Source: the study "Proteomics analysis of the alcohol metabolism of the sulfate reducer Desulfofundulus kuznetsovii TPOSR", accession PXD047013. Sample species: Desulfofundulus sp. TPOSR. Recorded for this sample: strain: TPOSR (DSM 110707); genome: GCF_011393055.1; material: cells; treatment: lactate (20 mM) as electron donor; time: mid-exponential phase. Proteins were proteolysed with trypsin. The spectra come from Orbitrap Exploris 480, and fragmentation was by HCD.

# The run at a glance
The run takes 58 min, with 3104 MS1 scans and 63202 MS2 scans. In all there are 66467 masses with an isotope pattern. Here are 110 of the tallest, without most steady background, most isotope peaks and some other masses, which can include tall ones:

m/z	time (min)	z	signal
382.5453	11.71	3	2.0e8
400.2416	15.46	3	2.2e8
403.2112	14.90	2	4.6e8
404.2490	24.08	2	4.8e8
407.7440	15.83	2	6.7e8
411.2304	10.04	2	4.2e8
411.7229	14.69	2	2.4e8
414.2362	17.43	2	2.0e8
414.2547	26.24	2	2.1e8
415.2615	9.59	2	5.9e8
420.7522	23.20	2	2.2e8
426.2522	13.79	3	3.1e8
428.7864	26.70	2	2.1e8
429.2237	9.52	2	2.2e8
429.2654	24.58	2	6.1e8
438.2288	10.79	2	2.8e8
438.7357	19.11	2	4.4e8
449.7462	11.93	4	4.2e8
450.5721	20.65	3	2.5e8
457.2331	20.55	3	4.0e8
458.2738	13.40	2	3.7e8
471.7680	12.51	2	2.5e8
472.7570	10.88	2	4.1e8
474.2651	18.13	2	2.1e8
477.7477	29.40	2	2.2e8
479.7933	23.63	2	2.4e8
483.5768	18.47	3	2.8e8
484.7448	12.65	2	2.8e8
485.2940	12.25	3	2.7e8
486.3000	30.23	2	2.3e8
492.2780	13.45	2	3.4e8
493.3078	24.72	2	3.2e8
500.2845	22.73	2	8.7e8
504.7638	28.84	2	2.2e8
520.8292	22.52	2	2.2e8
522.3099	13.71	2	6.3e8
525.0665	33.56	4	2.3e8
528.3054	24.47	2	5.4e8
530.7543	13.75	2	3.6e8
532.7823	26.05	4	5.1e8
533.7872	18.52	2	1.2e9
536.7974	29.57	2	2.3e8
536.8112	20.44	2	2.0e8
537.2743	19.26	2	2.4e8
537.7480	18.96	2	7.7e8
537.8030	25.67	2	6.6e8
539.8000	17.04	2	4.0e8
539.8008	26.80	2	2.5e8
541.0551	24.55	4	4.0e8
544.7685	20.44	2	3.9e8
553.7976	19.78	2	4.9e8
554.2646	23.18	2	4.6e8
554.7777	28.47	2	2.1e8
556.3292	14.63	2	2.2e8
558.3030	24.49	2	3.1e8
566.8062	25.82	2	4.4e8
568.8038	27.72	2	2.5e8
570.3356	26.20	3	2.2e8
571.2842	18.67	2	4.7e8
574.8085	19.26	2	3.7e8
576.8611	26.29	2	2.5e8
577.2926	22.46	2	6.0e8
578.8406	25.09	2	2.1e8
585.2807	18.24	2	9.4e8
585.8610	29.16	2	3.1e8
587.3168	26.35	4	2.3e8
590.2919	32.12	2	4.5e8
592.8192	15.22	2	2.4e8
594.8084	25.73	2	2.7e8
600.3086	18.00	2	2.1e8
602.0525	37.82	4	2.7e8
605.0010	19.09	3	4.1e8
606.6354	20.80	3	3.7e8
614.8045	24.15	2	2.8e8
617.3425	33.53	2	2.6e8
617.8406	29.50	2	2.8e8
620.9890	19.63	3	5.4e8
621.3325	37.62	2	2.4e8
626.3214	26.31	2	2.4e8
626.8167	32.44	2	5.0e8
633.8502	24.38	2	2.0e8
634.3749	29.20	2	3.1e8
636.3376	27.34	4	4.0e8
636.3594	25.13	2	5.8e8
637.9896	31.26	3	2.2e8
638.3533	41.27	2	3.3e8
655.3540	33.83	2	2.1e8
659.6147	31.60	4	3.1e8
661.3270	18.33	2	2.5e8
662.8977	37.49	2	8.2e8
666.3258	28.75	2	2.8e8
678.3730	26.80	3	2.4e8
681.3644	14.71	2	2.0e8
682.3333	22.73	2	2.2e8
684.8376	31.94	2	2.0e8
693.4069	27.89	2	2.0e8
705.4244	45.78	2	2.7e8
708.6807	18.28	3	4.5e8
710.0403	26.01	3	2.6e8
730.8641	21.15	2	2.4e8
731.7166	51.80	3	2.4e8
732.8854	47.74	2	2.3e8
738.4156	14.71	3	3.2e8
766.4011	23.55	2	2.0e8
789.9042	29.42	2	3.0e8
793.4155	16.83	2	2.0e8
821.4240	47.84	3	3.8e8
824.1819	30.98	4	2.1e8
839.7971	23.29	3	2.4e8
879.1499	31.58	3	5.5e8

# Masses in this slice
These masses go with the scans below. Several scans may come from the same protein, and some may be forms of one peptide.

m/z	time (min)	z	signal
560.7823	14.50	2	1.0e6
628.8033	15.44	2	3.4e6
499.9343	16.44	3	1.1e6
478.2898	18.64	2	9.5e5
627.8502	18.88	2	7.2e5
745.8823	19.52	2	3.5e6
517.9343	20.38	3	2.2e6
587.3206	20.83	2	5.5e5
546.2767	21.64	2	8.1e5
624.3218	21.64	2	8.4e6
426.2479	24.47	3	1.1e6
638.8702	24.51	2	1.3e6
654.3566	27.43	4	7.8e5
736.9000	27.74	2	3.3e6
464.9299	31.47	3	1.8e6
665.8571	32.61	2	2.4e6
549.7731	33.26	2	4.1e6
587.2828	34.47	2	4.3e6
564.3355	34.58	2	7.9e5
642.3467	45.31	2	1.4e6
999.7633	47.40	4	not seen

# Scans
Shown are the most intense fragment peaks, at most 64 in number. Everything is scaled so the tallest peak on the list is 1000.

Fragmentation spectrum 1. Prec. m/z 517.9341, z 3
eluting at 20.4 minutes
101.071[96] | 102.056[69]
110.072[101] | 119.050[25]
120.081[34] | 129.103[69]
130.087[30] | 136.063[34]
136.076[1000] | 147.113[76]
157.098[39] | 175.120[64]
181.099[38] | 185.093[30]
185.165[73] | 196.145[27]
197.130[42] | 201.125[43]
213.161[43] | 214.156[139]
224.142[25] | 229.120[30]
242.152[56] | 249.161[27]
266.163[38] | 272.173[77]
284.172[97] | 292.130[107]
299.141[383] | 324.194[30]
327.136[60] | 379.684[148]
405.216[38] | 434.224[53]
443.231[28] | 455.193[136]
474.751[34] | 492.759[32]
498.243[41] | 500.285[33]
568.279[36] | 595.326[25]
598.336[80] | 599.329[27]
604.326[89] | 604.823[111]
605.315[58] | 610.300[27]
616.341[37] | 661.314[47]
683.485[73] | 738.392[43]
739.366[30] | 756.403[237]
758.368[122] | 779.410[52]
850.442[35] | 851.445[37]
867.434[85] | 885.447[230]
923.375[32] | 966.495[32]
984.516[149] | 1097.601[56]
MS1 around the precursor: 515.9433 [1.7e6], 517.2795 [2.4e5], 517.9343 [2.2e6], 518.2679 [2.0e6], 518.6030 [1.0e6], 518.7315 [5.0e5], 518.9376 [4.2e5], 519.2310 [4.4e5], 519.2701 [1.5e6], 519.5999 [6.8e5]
Proposed peptides:
  YYQIVEGTSNIHK (0.99)
Protein: Acyl-CoA dehydrogenase (GFC01_05690, A0A6N7IPD0, Desulfofundulus thermobenzoicus)
Assigned peaks:
147.113 → y1
284.172 → y2
598.336 → y5
756.403 → y7
885.447 → y8
443.231 → y8^2
984.516 → y9
492.759 → y9^2
1097.601 → y10
327.136 → b2
455.193 → b3
568.279 → b4
129.103 → y1-18
130.087 → y1-17
266.163 → y2-18
738.392 → y7-18
867.434 → y8-18
434.224 → y8-18^2
604.326 → y11-18^2
604.823 → y11-17^2
299.141 → a2
185.165 → internal IV-28
201.125 → internal VE-28
213.161 → internal IV
214.156 → internal QI-28
229.120 → internal VE
242.152 → internal QI
292.130 → internal YQ
405.216 → internal YQI
101.071 → imm Q
102.056 → imm E
110.072 → imm H
136.076 → imm Y

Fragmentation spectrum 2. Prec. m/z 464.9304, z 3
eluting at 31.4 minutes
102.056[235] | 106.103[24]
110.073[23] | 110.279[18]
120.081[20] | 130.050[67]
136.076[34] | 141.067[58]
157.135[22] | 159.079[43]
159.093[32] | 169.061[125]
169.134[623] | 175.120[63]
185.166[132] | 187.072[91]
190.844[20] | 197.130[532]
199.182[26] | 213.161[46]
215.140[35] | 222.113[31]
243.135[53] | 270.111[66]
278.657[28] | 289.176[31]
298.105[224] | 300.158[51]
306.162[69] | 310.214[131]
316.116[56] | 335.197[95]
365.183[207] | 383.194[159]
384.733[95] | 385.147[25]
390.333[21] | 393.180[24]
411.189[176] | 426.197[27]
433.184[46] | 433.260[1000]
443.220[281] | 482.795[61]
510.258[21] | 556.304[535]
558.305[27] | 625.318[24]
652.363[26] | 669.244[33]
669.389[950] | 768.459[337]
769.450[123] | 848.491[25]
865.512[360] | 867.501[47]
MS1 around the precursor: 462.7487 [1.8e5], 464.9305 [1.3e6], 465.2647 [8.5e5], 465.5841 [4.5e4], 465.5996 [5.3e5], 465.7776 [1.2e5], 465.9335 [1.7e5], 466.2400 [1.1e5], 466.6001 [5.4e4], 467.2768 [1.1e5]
Proposed peptides:
  EGELVPVIIHMR (0.99)
Protein: Bacillopeptidase F (SAMN02745219_03208, A0A1M6LPT4, Desulfofundulus thermosubterraneus)
Assigned peaks:
175.120 → y1
306.162 → y2
443.220 → y3
222.113 → y3^2
556.304 → y4
278.657 → y4^2
669.389 → y5
335.197 → y5^2
768.459 → y6
384.733 → y6^2
865.512 → y7
433.260 → y7^2
482.795 → y8^2
187.072 → b2
316.116 → b3
625.318 → b6
426.197 → y3-17
652.363 → y5-17
848.491 → y7-17
169.061 → b2-18
298.105 → b3-18
411.189 → b4-18
510.258 → b5-18
102.056 → a1
159.079 → a2
169.134 → internal VP-28
185.166 → internal LV-28
197.130 → internal VP
213.161 → internal LV
215.140 → internal EL-28
243.135 → internal EL
300.158 → internal GEL
310.214 → internal LVP
110.073 → imm H

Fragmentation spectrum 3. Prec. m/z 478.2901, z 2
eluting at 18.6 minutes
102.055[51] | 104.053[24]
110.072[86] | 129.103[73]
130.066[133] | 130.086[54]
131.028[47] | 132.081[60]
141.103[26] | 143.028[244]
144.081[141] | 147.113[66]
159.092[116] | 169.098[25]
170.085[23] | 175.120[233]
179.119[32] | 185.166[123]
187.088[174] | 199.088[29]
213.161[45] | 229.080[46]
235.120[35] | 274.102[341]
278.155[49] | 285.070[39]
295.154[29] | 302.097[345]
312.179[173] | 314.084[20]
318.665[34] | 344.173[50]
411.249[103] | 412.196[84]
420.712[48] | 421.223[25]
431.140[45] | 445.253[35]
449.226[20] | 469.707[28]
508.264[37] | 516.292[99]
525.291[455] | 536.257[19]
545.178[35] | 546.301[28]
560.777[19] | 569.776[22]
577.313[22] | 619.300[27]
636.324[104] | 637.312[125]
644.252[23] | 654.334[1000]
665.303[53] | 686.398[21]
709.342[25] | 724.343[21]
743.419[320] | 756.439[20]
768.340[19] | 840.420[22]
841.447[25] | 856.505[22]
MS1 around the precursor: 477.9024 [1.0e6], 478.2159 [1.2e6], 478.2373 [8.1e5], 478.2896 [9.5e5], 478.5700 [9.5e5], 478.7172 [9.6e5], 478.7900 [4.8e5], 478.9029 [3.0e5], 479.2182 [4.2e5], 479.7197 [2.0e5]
Proposed peptides:
  VLGGIAAAGAR (0.99)
Protein: 2-phosphosulfolactate phosphatase (SAMN02745219_02235, A0A1M6I7K4, Desulfofundulus thermosubterraneus)
Assigned peaks:
175.120 → y1
445.253 → y5
516.292 → y6
686.398 → y8
743.419 → y9
856.505 → y10
213.161 → b2
185.166 → a2

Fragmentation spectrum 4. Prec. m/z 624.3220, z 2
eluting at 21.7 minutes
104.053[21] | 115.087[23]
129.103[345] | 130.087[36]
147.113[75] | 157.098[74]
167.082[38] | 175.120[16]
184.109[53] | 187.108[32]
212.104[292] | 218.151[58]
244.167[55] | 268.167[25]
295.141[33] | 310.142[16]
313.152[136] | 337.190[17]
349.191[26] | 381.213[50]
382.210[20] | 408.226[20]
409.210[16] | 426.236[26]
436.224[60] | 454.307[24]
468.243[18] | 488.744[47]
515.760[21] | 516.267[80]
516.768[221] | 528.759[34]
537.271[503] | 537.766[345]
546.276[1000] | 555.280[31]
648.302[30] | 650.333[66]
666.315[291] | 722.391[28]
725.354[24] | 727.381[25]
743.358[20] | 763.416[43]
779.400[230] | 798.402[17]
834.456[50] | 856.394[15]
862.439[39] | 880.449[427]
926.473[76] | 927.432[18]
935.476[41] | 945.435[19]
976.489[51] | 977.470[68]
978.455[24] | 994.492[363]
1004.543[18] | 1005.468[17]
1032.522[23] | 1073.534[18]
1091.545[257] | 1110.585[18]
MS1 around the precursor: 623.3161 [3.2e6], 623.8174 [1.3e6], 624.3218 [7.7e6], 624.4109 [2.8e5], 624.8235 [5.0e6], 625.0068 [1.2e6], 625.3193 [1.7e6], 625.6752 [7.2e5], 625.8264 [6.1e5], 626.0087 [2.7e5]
Proposed peptides:
  GVPNTLETSMAK (0.99)
Protein: Acyl-CoA dehydrogenase (GFC01_05690, A0A6N7IPD0, Desulfofundulus thermobenzoicus)
Assigned peaks:
147.113 → y1
218.151 → y2
349.191 → y3
436.224 → y4
537.271 → y5
666.315 → y6
779.400 → y7
880.449 → y8
994.492 → y9
1091.545 → y10
546.276 → y10^2
157.098 → b2
130.087 → y1-17
648.302 → y6-18
862.439 → y8-18
976.489 → y9-18
977.470 → y9-17
488.744 → y9-18^2
1073.534 → y10-18
537.766 → y10-17^2
129.103 → a2
184.109 → internal PN-28
212.104 → internal PN
295.141 → internal PNT-18
313.152 → internal PNT
426.236 → internal PNTL
555.280 → internal PNTLE
104.053 → imm M
Probable co-eluting peptide: IVRAGDDAAGLAISEKMR/3 at m/z 625.01, with y1 175.120, y5 650.333, b7 727.381, y6 763.416, y7 834.456, b10 926.473

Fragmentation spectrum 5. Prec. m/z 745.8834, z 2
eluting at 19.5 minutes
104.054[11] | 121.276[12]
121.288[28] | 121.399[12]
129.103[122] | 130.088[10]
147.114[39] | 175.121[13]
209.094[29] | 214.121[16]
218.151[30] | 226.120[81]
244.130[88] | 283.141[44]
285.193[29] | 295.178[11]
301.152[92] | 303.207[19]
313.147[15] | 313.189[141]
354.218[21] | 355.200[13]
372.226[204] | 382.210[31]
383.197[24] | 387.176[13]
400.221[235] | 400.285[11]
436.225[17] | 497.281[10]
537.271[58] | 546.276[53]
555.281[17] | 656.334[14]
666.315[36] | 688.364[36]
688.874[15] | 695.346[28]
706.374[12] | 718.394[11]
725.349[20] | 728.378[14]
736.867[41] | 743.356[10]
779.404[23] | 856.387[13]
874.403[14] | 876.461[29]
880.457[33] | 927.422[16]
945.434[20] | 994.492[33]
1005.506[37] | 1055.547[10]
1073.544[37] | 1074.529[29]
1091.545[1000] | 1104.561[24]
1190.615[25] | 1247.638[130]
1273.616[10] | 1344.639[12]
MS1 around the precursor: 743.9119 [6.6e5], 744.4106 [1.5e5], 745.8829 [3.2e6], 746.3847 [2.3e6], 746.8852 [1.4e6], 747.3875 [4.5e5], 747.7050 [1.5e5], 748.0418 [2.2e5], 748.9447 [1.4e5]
Relative to scan 4, the neutral mass is about 243.12 Da heavier. Shared peaks include that scan's y4, y5, y6, y7, y8, y9, y10 and y10^2. Shifted by that mass: scan 4's b2 to 400.221 (b4 here).
Proposed peptides:
  DKGVPNTLETSMAK (0.99)
Protein: Acyl-CoA dehydrogenase (GFC01_05690, A0A6N7IPD0, Desulfofundulus thermobenzoicus)
Assigned peaks:
147.114 → y1
218.151 → y2
436.225 → y4
537.271 → y5
666.315 → y6
779.404 → y7
880.457 → y8
994.492 → y9
1091.545 → y10
546.276 → y10^2
1190.615 → y11
1247.638 → y12
688.364 → y13^2
244.130 → b2
301.152 → b3
400.221 → b4
497.281 → b5
1055.547 → b10
1273.616 → b12
1344.639 → b13
129.103 → y1-18
130.088 → y1-17
1073.544 → y10-18
1074.529 → y10-17
226.120 → b2-18
283.141 → b3-18
382.210 → b4-18
383.197 → b4-17
695.346 → b7-17
372.226 → a4
285.193 → internal KGV
555.281 → internal PNTLE
104.054 → imm M

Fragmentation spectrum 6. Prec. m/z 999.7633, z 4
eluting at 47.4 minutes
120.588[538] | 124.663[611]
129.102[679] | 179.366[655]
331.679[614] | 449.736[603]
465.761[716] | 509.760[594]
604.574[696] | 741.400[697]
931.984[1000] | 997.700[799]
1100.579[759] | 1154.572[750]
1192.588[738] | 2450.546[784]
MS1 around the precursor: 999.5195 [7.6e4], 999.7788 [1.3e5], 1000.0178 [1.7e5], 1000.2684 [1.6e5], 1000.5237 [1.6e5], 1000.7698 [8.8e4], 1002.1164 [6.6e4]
Proposed peptides: none found

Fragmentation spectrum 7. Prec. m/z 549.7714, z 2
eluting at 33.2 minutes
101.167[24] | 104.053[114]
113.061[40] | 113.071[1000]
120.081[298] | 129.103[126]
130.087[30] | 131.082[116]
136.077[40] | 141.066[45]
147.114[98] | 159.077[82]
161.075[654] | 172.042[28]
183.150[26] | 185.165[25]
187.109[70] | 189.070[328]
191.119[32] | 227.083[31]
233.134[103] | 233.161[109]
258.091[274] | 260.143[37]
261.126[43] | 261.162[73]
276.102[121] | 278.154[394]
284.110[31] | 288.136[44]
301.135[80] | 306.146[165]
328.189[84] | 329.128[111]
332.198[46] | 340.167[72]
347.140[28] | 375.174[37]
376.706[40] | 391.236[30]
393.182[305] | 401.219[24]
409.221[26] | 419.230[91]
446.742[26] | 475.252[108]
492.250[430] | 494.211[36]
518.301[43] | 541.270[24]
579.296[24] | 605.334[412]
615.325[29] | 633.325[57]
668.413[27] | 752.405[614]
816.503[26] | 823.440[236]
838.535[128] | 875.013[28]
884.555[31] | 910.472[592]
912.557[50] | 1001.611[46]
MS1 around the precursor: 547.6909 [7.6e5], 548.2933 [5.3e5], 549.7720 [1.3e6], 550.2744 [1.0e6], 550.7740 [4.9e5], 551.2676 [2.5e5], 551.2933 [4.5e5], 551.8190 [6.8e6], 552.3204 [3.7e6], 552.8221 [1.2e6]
Proposed peptides:
  GMSAFIVDMK (0.99)
Protein: Acyl-CoA dehydrogenase (GFC01_05690, A0A6N7IPD0, Desulfofundulus thermobenzoicus)
Assigned peaks:
147.114 → y1
278.154 → y2
393.182 → y3
492.250 → y4
605.334 → y5
752.405 → y6
376.706 → y6^2
823.440 → y7
910.472 → y8
189.070 → b2
276.102 → b3
347.140 → b4
494.211 → b5
129.103 → y1-18
130.087 → y1-17
260.143 → y2-18
261.126 → y2-17
375.174 → y3-18
258.091 → b3-18
329.128 → b4-18
161.075 → a2
131.082 → internal SA-28
141.066 → internal SA-18
159.077 → internal SA
261.162 → internal FI
288.136 → internal SAF-18
306.146 → internal SAF
328.189 → internal IVD
332.198 → internal AFI
419.230 → internal SAFI
104.053 → imm M
120.081 → imm F

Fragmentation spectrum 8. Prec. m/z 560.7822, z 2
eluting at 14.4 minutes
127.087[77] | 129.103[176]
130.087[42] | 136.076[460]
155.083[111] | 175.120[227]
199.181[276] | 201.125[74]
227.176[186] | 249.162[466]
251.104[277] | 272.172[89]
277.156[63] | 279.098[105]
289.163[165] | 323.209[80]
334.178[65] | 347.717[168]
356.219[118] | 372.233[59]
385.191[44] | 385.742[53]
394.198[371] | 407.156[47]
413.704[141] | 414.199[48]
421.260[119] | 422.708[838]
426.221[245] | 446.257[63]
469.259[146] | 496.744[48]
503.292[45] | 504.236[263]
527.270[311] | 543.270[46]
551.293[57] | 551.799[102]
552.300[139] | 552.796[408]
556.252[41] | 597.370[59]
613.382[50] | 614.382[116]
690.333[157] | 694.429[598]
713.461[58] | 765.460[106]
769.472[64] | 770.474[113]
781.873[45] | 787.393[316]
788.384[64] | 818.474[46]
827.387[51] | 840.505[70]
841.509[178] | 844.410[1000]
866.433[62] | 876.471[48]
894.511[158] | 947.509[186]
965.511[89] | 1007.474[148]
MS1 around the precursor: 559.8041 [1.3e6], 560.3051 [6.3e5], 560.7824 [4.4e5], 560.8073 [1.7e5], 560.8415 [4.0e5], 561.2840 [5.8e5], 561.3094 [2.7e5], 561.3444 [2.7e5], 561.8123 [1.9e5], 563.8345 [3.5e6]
Proposed peptides:
  LYGPYTHGGR (0.99)
Protein: Homing endonuclease LAGLIDADG domain-containing protein (SAMN02745219_00802, A0A1M6D2X2, Desulfofundulus thermosubterraneus)
Assigned peaks:
175.120 → y1
289.163 → y3
426.221 → y4
527.270 → y5
690.333 → y6
787.393 → y7
394.198 → y7^2
844.410 → y8
422.708 → y8^2
1007.474 → y9
504.236 → y9^2
277.156 → b2
334.178 → b3
385.191 → y7-18^2
827.387 → y8-17
413.704 → y8-18^2
414.199 → y8-17^2
249.162 → a2
127.087 → internal GP-28
155.083 → internal GP
556.252 → internal PYTHG
136.076 → imm Y

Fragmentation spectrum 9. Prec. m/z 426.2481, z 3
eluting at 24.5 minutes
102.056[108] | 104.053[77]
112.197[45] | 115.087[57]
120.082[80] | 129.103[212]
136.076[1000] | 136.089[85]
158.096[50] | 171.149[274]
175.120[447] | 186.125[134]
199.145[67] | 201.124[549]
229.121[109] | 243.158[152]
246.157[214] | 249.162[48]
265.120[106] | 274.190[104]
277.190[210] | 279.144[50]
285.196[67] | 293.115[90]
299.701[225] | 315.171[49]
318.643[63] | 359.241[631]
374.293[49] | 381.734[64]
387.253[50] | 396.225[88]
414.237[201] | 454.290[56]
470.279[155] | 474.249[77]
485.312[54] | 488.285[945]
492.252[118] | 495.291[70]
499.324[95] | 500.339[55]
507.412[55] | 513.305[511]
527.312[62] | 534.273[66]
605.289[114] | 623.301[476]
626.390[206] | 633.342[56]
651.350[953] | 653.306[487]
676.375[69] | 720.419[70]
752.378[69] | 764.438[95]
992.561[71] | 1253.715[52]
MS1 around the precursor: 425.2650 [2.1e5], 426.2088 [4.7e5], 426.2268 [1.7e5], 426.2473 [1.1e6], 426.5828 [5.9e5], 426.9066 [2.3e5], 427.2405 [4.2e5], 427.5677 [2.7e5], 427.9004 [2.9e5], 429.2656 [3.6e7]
Proposed peptides:
  VGKEVIYELAR (0.99)
Protein: Bacillopeptidase F (SAMN02745219_03208, A0A1M6LPT4, Desulfofundulus thermosubterraneus)
Assigned peaks:
175.120 → y1
246.157 → y2
359.241 → y3
488.285 → y4
651.350 → y5
764.438 → y6
285.196 → b3
414.237 → b4
513.305 → b5
626.390 → b6
158.096 → y1-17
470.279 → y4-18
633.342 → y5-18
396.225 → b4-18
495.291 → b5-18
129.103 → a2
485.312 → a5
186.125 → internal GK
201.124 → internal EV-28
229.121 → internal EV
265.120 → internal YE-28
293.115 → internal YE
102.056 → imm E
136.076 → imm Y

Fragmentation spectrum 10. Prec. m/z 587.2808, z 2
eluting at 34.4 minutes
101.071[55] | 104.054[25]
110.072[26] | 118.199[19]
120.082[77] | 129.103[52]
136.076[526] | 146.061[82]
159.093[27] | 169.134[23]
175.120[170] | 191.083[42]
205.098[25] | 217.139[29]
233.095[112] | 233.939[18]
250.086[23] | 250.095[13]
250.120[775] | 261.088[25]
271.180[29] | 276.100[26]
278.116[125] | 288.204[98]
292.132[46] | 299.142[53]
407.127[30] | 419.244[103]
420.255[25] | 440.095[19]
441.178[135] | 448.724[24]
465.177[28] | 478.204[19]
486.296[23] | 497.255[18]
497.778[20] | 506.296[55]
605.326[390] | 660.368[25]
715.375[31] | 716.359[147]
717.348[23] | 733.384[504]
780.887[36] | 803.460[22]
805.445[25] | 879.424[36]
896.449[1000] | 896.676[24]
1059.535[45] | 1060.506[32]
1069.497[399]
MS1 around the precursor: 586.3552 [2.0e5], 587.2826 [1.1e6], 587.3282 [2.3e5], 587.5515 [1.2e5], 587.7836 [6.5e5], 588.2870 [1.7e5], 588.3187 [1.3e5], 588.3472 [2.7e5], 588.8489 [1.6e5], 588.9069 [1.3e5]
Proposed peptides:
  NYYQWMLR (0.99)
Protein: Homing endonuclease LAGLIDADG domain-containing protein (SAMN02745219_00802, A0A1M6D2X2, Desulfofundulus thermosubterraneus)
Assigned peaks:
175.120 → y1
288.204 → y2
419.244 → y3
605.326 → y4
733.384 → y5
896.449 → y6
448.724 → y6^2
278.116 → b2
441.178 → b3
271.180 → y2-17
716.359 → y5-17
879.424 → y6-17
261.088 → b2-17
250.120 → a2
292.132 → internal YQ
101.071 → imm Q
104.054 → imm M
136.076 → imm Y
159.093 → imm W

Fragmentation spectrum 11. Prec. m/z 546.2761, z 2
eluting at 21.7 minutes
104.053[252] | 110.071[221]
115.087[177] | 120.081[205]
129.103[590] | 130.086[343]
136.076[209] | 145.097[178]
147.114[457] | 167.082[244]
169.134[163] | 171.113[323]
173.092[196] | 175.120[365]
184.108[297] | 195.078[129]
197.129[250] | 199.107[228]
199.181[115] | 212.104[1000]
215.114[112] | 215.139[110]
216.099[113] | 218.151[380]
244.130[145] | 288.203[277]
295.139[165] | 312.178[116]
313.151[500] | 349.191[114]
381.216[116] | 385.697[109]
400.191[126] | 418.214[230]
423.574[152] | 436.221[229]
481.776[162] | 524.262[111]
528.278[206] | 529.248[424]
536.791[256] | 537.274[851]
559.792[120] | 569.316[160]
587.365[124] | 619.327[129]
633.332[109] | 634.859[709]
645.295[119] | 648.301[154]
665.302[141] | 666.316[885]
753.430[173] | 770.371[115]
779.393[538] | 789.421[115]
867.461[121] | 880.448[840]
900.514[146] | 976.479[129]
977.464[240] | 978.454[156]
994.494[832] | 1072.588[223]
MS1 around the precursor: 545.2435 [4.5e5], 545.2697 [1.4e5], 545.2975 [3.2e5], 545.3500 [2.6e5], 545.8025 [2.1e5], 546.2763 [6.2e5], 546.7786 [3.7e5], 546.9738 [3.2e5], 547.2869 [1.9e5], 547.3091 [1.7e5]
Compared with scan 4, this peptide measures about 156.09 Da lighter. The two peak together, so the shorter may have broken off the longer in the ion source. The peaks in common include that scan's y2, y3, y4, y5, y6, y7, y8 and y9.
Proposed peptides:
  PNTLETSMAK (0.99)
Protein: Acyl-CoA dehydrogenase (GFC01_05690, A0A6N7IPD0, Desulfofundulus thermobenzoicus)
Assigned peaks:
147.114 → y1
218.151 → y2
349.191 → y3
436.221 → y4
537.274 → y5
666.316 → y6
779.393 → y7
880.448 → y8
994.494 → y9
212.104 → b2
313.151 → b3
129.103 → y1-18
130.086 → y1-17
418.214 → y4-18
648.301 → y6-18
976.479 → y9-18
977.464 → y9-17
195.078 → b2-17
295.139 → b3-18
184.108 → a2
197.129 → internal TL-18
215.139 → internal TL
216.099 → internal NT
104.053 → imm M

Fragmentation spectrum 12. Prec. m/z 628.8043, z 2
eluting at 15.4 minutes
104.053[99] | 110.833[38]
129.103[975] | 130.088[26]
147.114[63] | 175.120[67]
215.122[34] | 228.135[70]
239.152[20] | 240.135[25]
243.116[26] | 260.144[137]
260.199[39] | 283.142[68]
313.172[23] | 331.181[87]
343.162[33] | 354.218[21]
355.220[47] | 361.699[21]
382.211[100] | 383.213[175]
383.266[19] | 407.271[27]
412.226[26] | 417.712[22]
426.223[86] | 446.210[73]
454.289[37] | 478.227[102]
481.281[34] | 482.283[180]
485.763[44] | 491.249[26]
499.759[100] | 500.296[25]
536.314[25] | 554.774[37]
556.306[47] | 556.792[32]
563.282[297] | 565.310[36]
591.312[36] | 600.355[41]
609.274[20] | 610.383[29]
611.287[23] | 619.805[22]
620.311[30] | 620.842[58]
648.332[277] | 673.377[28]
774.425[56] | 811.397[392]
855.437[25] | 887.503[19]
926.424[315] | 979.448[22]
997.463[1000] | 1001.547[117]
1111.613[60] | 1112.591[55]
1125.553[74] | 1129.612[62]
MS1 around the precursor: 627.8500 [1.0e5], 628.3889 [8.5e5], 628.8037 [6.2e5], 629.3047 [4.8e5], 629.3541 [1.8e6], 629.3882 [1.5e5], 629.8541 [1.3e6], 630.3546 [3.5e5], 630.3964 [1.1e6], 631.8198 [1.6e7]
Proposed peptides:
  MKADYGLSSER (0.99)
Protein: Homing endonuclease LAGLIDADG domain-containing protein (SAMN02745219_00802, A0A1M6D2X2, Desulfofundulus thermosubterraneus)
Assigned peaks:
175.120 → y1
478.227 → y4
591.312 → y5
648.332 → y6
811.397 → y7
926.424 → y8
997.463 → y9
1125.553 → y10
563.282 → y10^2
260.144 → b2
331.181 → b3
446.210 → b4
609.274 → b5
979.448 → y9-18
554.774 → y10-17^2
243.116 → b2-17
313.172 → b3-18
104.053 → imm M

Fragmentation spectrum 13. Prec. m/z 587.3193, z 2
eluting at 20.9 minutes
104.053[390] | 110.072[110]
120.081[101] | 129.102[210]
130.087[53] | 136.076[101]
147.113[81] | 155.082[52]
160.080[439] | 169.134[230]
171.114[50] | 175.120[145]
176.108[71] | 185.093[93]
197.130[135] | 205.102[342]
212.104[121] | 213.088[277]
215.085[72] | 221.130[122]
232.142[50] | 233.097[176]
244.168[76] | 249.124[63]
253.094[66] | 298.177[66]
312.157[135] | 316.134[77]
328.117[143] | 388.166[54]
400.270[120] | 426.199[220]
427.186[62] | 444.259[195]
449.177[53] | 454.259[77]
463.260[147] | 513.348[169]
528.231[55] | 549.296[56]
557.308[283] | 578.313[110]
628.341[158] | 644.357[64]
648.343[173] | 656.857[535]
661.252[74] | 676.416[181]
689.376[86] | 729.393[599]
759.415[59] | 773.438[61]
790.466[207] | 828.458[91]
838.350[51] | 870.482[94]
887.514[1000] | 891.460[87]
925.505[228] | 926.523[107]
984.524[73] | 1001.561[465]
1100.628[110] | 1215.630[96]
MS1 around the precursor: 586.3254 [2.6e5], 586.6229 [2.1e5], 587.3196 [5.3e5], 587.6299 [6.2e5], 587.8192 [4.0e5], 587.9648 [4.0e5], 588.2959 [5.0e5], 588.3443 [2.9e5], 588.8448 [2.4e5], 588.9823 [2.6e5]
Proposed peptides:
  FTPVTAPVEGR (0.99)
Protein: Bacillopeptidase F (SAMN02745219_03208, A0A1M6LPT4, Desulfofundulus thermosubterraneus)
Assigned peaks:
175.120 → y1
232.142 → y2
557.308 → y5
628.341 → y6
729.393 → y7
828.458 → y8
925.505 → y9
463.260 → y9^2
249.124 → b2
454.259 → y9-18^2
221.130 → a2
578.313 → precursor-18^2
298.177 → internal TPV
120.081 → imm F

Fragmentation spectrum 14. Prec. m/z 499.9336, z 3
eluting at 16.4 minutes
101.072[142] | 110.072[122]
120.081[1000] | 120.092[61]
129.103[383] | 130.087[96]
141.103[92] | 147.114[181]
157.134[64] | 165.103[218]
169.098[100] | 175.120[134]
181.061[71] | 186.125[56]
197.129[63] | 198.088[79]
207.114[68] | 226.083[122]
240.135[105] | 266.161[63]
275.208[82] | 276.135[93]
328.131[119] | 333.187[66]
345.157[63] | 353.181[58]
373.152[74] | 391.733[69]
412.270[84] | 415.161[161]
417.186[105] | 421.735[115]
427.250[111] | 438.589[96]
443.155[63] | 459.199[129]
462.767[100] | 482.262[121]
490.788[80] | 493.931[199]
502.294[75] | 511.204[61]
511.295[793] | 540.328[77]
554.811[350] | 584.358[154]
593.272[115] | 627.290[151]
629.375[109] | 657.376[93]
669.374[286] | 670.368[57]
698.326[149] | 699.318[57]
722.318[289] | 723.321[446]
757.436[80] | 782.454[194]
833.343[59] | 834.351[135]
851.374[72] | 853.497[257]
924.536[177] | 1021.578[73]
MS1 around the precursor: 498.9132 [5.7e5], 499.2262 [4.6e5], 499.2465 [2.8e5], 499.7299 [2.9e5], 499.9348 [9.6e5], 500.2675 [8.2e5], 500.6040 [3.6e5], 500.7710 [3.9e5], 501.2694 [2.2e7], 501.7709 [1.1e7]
Proposed peptides:
  QNFSPAALEQHKK (0.99)
Protein: Bacillopeptidase F (SAMN02745219_03208, A0A1M6LPT4, Desulfofundulus thermosubterraneus)
Assigned peaks:
147.114 → y1
275.208 → y2
412.270 → y3
540.328 → y4
669.374 → y5
782.454 → y6
391.733 → y6^2
853.497 → y7
427.250 → y7^2
924.536 → y8
462.767 → y8^2
1021.578 → y9
511.295 → y9^2
554.811 → y10^2
129.103 → y1-18
130.087 → y1-17
502.294 → y9-18^2
226.083 → b2-17
373.152 → b3-17
459.199 → b4-18
627.290 → b6-18
698.326 → b7-18
699.318 → b7-17
101.072 → a1
493.931 → precursor-18^3
141.103 → internal PA-28
169.098 → internal PA
240.135 → internal PAA
266.161 → internal HK
482.262 → internal PAALE
110.072 → imm H
120.081 → imm F

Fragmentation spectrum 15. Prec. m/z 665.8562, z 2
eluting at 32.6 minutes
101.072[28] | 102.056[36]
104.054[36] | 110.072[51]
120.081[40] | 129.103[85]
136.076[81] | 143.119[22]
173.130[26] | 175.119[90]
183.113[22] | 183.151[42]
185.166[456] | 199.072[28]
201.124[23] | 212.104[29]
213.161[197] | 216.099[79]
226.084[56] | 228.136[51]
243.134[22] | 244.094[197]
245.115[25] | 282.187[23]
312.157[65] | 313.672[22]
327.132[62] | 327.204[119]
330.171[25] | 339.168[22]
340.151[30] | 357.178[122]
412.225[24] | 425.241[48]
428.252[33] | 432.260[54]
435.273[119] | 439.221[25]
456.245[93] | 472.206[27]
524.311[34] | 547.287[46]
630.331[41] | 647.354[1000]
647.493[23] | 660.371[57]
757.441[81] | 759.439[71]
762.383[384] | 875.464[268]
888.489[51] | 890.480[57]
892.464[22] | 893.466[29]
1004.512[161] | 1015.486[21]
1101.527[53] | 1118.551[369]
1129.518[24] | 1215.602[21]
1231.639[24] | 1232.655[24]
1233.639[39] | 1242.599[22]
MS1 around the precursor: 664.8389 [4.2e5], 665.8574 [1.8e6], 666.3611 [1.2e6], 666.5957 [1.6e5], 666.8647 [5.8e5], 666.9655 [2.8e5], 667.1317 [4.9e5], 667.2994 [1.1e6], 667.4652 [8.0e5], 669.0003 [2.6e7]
Proposed peptides:
  VLNEIDPDFIR (0.99)
Protein: Radical SAM superfamily protein (SAMN02745219_00382, A0A1M6BBW2, Desulfofundulus thermosubterraneus)
Assigned peaks:
175.119 → y1
435.273 → y3
647.354 → y5
762.383 → y6
875.464 → y7
1004.512 → y8
1118.551 → y9
1231.639 → y10
213.161 → b2
327.204 → b3
456.245 → b4
630.331 → y5-17
1101.527 → y9-17
439.221 → b4-17
185.166 → a2
428.252 → a4
216.099 → internal NE-28
226.084 → internal NE-18
228.136 → internal LN
243.134 → internal EI
244.094 → internal NE
339.168 → internal LNE-18
357.178 → internal LNE
472.206 → internal NEID
102.056 → imm E
120.081 → imm F

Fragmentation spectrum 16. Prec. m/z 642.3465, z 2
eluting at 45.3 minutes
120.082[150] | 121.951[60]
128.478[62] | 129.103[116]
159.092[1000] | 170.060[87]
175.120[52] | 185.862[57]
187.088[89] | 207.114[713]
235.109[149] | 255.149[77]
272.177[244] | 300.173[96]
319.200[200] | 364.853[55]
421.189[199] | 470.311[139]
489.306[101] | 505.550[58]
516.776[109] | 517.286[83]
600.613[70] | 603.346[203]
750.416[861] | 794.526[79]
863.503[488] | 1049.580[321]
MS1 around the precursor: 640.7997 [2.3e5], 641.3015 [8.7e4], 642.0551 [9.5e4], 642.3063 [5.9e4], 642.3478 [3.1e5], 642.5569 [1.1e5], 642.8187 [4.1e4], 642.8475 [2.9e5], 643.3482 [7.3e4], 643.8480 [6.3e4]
Proposed peptides:
  SFWLFNGITAK (0.99)
Protein: Bacillopeptidase F (SAMN02745219_03208, A0A1M6LPT4, Desulfofundulus thermosubterraneus)
Assigned peaks:
319.200 → y3
489.306 → y5
603.346 → y6
750.416 → y7
863.503 → y8
1049.580 → y9
235.109 → b2
421.189 → b3
129.103 → y1-18
516.776 → y9-17^2
207.114 → a2
272.177 → internal WL-28
300.173 → internal WL
120.082 → imm F
159.092 → imm W

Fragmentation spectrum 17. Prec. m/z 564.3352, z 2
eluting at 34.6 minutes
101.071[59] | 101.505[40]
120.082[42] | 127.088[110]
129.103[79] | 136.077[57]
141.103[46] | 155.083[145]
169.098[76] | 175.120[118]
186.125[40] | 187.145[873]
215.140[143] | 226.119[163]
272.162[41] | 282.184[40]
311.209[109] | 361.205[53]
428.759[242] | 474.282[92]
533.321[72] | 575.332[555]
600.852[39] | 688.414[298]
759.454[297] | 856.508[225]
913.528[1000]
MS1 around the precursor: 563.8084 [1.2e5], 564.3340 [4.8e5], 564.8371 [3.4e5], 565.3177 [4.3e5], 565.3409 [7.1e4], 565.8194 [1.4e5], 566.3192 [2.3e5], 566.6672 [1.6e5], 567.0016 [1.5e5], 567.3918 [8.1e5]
Proposed peptides:
  TLGPAITIWR (0.99)
Protein: Acyl-CoA dehydrogenase (GFC01_05690, A0A6N7IPD0, Desulfofundulus thermobenzoicus)
Assigned peaks:
175.120 → y1
361.205 → y2
474.282 → y3
575.332 → y4
688.414 → y5
759.454 → y6
856.508 → y7
428.759 → y7^2
913.528 → y8
215.140 → b2
272.162 → b3
187.145 → a2
127.088 → internal GP-28
141.103 → internal PA-28
155.083 → internal GP
169.098 → internal PA
226.119 → internal GPA
282.184 → internal PAI

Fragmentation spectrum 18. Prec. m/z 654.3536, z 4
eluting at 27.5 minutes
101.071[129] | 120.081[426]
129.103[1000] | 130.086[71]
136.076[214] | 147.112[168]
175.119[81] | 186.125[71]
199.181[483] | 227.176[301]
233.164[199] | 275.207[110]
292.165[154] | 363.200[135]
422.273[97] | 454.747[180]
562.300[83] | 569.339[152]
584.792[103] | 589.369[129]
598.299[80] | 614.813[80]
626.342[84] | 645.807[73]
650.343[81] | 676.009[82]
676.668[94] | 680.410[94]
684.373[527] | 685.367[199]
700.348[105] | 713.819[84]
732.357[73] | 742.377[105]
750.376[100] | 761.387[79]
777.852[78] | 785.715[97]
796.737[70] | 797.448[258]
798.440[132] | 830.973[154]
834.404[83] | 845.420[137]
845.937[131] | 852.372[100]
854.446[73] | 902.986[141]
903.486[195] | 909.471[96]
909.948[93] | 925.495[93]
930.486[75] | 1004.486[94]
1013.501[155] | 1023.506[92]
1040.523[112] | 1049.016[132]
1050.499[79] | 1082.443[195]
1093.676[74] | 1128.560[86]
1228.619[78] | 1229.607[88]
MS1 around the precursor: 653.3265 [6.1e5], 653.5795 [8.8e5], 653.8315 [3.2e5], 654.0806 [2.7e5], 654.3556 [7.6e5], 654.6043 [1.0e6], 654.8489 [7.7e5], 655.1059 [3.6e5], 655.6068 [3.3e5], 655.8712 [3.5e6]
Proposed peptides:
  LLYKAPEDGKTAVTSDQIDFFKK (0.99)
Protein: NAD(P)-dependent iron-only hydrogenase diaphorase component flavoprotein (SAMN02745219_01251, A0A1M6EML6, Desulfofundulus thermosubterraneus)
Assigned peaks:
147.112 → y1
275.207 → y2
422.273 → y3
569.339 → y4
684.373 → y5
797.448 → y6
925.495 → y7
1040.523 → y8
1228.619 → y10
614.813 → y10^2
750.376 → y13^2
562.300 → y15^3
1013.501 → y18^2
676.009 → y18^3
1049.016 → y19^2
742.377 → y20^3
796.737 → y21^3
227.176 → b2
589.369 → b5
930.486 → b8
845.420 → b16^2
909.471 → b17^2
1023.506 → b19^2
129.103 → y1-18
130.086 → y1-17
454.747 → y7-17^2
1004.486 → y18-18^2
798.440 → b7-17
685.367 → b13-17^2
199.181 → a2
186.125 → internal GK
292.165 → internal YK
363.200 → internal YKA
101.071 → imm Q
120.081 → imm F
136.076 → imm Y

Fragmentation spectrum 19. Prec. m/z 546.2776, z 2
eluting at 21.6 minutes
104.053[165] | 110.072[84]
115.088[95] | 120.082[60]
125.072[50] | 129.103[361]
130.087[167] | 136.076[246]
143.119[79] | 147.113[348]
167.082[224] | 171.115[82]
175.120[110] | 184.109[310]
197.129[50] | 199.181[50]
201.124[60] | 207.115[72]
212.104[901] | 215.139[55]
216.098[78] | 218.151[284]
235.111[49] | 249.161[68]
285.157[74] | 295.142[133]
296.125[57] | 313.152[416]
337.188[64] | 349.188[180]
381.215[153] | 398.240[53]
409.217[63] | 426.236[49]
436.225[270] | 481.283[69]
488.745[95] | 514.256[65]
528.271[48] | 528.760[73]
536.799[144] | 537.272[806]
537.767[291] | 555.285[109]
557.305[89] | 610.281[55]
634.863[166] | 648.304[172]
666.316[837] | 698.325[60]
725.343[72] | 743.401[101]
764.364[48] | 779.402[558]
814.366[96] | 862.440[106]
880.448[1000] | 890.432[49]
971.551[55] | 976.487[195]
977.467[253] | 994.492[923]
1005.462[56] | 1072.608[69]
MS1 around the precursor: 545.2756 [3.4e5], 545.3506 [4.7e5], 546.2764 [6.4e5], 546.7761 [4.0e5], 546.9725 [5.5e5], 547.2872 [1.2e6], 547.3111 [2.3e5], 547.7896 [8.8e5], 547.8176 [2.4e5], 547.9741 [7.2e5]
Same precursor as scan 11 and at about the same time. The peaks in common include that scan's y2, y3, y4, y5, y6, y7, y8 and y9.
Proposed peptides:
  PNTLETSMAK (0.99)
Protein: Acyl-CoA dehydrogenase (GFC01_05690, A0A6N7IPD0, Desulfofundulus thermobenzoicus)
Assigned peaks:
147.113 → y1
218.151 → y2
349.188 → y3
436.225 → y4
537.272 → y5
666.316 → y6
779.402 → y7
880.448 → y8
994.492 → y9
212.104 → b2
313.152 → b3
426.236 → b4
555.285 → b5
129.103 → y1-18
130.087 → y1-17
201.124 → y2-17
648.304 → y6-18
862.440 → y8-18
976.487 → y9-18
977.467 → y9-17
488.745 → y9-18^2
295.142 → b3-18
296.125 → b3-17
725.343 → b7-18
184.109 → a2
285.157 → a3
398.240 → a4
537.767 → precursor-17^2
197.129 → internal TL-18
215.139 → internal TL
216.098 → internal NT
104.053 → imm M

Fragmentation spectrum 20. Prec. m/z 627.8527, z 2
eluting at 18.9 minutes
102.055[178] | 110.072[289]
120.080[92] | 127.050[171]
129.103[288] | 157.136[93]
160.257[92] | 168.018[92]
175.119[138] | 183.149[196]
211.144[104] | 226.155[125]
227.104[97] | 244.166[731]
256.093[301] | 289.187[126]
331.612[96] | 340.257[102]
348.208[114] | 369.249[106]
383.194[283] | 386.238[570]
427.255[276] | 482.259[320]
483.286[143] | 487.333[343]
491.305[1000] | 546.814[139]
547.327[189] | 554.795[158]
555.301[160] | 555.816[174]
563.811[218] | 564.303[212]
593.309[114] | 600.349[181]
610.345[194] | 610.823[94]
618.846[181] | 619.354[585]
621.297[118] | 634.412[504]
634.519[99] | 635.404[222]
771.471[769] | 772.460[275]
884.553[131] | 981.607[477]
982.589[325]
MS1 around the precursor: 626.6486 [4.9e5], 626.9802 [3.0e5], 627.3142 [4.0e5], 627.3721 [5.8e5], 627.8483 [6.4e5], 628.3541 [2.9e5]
Proposed peptides:
  GSEPIHFALRK (0.99)
Protein: NADH-quinone oxidoreductase subunit E (SAMN02745219_02956, A0A1M6KRI9, Desulfofundulus thermosubterraneus)
Assigned peaks:
487.333 → y4
634.412 → y5
771.471 → y6
386.238 → y6^2
884.553 → y7
981.607 → y8
491.305 → y8^2
555.816 → y9^2
621.297 → b6
554.795 → b10^2
129.103 → y1-18
546.814 → y9-18^2
127.050 → b2-18
256.093 → b3-18
593.309 → a6
618.846 → precursor-18^2
183.149 → internal PI-28
211.144 → internal PI
227.104 → internal EP
348.208 → internal PIH
102.055 → imm E
110.072 → imm H
120.080 → imm F
555.301 → b10^2 isotope

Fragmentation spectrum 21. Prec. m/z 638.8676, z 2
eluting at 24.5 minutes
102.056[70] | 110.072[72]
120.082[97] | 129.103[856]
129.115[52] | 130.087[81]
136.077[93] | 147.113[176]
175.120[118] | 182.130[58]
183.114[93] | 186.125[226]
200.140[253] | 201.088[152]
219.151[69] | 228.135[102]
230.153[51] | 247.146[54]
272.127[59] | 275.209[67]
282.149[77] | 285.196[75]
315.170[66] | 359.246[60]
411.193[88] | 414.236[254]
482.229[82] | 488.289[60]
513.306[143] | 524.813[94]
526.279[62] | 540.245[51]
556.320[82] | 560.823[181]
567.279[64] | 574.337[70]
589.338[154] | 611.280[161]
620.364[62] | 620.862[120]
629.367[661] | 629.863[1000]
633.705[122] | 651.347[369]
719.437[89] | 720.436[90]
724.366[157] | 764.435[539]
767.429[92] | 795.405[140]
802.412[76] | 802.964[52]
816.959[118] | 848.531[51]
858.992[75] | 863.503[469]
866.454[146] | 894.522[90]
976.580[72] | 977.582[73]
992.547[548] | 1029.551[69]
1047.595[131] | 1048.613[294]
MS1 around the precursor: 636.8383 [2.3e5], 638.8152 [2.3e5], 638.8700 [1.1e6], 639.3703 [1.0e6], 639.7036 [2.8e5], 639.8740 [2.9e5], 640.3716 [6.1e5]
The same neutral mass as scan 9, in a different charge state and at about the same time. The peaks in common include scan 9's b3, b4, b5, y1, y3, y4, y5 and y6.
Proposed peptides:
  VGKEVIYELAR (0.99)
Protein: Bacillopeptidase F (SAMN02745219_03208, A0A1M6LPT4, Desulfofundulus thermosubterraneus)
Assigned peaks:
175.120 → y1
359.246 → y3
488.289 → y4
651.347 → y5
764.435 → y6
863.503 → y7
992.547 → y8
560.823 → y9^2
589.338 → y10^2
285.196 → b3
414.236 → b4
513.306 → b5
129.103 → a2
629.863 → precursor-18^2
186.125 → internal GK
315.170 → internal GKE
102.056 → imm E
129.115 → imm R
136.077 → imm Y

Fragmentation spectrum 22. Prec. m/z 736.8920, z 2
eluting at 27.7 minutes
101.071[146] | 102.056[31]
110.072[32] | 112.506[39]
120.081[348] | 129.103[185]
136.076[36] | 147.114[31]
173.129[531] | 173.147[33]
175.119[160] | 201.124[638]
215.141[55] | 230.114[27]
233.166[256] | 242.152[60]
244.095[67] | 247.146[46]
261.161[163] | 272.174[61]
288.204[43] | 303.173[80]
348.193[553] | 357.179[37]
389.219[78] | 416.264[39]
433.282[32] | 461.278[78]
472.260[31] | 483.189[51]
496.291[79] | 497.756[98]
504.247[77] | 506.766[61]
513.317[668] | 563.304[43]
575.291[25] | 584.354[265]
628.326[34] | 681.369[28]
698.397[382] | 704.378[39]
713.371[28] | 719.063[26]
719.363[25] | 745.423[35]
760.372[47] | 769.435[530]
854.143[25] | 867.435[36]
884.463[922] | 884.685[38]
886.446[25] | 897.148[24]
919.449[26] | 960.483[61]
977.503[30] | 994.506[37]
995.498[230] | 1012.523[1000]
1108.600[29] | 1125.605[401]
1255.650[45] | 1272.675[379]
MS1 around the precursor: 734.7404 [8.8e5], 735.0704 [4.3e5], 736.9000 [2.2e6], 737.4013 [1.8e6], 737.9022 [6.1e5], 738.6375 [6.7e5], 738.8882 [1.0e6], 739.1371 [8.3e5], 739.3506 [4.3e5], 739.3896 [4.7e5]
Proposed peptides:
  TVFLQDANAPQIR (0.90)
Protein: Radical SAM superfamily protein (SAMN02745219_00382, A0A1M6BBW2, Desulfofundulus thermosubterraneus)
Assigned peaks:
175.119 → y1
288.204 → y2
416.264 → y3
513.317 → y4
584.354 → y5
698.397 → y6
769.435 → y7
884.463 → y8
1012.523 → y9
506.766 → y9^2
1125.605 → y10
563.304 → y10^2
1272.675 → y11
201.124 → b2
348.193 → b3
461.278 → b4
960.483 → b9
496.291 → y4-17
681.369 → y6-17
867.435 → y8-17
994.506 → y9-18
995.498 → y9-17
497.756 → y9-18^2
1255.650 → y11-17
628.326 → y11-17^2
173.129 → a2
433.282 → a4
233.166 → internal FL-28
242.152 → internal LQ
244.095 → internal QD
247.146 → internal VF
261.161 → internal FL
357.179 → internal LQD
389.219 → internal FLQ
504.247 → internal FLQD
101.071 → imm Q
120.081 → imm F

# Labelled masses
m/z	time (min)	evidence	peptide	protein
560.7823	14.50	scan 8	LYGPYTHGGR	Homing endonuclease LAGLIDADG domain-containing protein (A0A1M6D2X2)
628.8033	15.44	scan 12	MKADYGLSSER	Homing endonuclease LAGLIDADG domain-containing protein (A0A1M6D2X2)
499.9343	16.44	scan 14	QNFSPAALEQHKK	Bacillopeptidase F (A0A1M6LPT4)
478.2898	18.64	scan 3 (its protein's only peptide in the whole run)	VLGGIAAAGAR	2-phosphosulfolactate phosphatase (A0A1M6I7K4) (rests on one peptide)
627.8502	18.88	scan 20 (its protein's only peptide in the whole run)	GSEPIHFALRK	NADH-quinone oxidoreductase subunit E (A0A1M6KRI9) (rests on one peptide)
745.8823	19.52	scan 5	DKGVPNTLETSMAK	Acyl-CoA dehydrogenase (A0A6N7IPD0)
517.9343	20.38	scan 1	YYQIVEGTSNIHK	Acyl-CoA dehydrogenase (A0A6N7IPD0)
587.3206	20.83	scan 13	FTPVTAPVEGR	Bacillopeptidase F (A0A1M6LPT4)
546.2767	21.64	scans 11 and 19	PNTLETSMAK	Acyl-CoA dehydrogenase (A0A6N7IPD0)
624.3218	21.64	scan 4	GVPNTLETSMAK	Acyl-CoA dehydrogenase (A0A6N7IPD0)
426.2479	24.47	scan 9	VGKEVIYELAR	Bacillopeptidase F (A0A1M6LPT4)
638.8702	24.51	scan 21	VGKEVIYELAR	Bacillopeptidase F (A0A1M6LPT4)
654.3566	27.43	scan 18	LLYKAPEDGKTAVTSDQIDFFKK	NAD(P)-dependent iron-only hydrogenase diaphorase component flavoprotein (A0A1M6EML6)
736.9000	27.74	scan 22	TVFLQDANAPQIR	Radical SAM superfamily protein (A0A1M6BBW2)
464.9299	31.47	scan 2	EGELVPVIIHMR	Bacillopeptidase F (A0A1M6LPT4)
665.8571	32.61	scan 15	VLNEIDPDFIR	Radical SAM superfamily protein (A0A1M6BBW2)
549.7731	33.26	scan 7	GMSAFIVDMK	Acyl-CoA dehydrogenase (A0A6N7IPD0)
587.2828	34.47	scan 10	NYYQWMLR	Homing endonuclease LAGLIDADG domain-containing protein (A0A1M6D2X2)
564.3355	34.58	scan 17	TLGPAITIWR	Acyl-CoA dehydrogenase (A0A6N7IPD0)
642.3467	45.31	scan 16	SFWLFNGITAK	Bacillopeptidase F (A0A1M6LPT4)
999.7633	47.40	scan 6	no label	-

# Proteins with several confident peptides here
- Scans 1, 4, 5, 7, 11, 17 and 19: 6 peptides of Acyl-CoA dehydrogenase (GFC01_05690, A0A6N7IPD0, Desulfofundulus thermobenzoicus). These scans cover residues 91-100, 180-189, 307-320 and 358-370 of its 387 residues.
- Scans 2, 9, 13, 14, 16 and 21: 5 peptides of Bacillopeptidase F (SAMN02745219_03208, A0A1M6LPT4, Desulfofundulus thermosubterraneus). These scans cover residues 75-86, 101-113, 148-169 and 183-193 of its 1304 residues.
- Scans 8, 10 and 12: 3 peptides of Homing endonuclease LAGLIDADG domain-containing protein (SAMN02745219_00802, A0A1M6D2X2, Desulfofundulus thermosubterraneus). These scans cover residues 52-69 and 99-109 of its 151 residues.
- Scans 15 and 22: 2 peptides of Radical SAM superfamily protein (SAMN02745219_00382, A0A1M6BBW2, Desulfofundulus thermosubterraneus). These scans cover residues 134-146 and 257-267 of its 408 residues.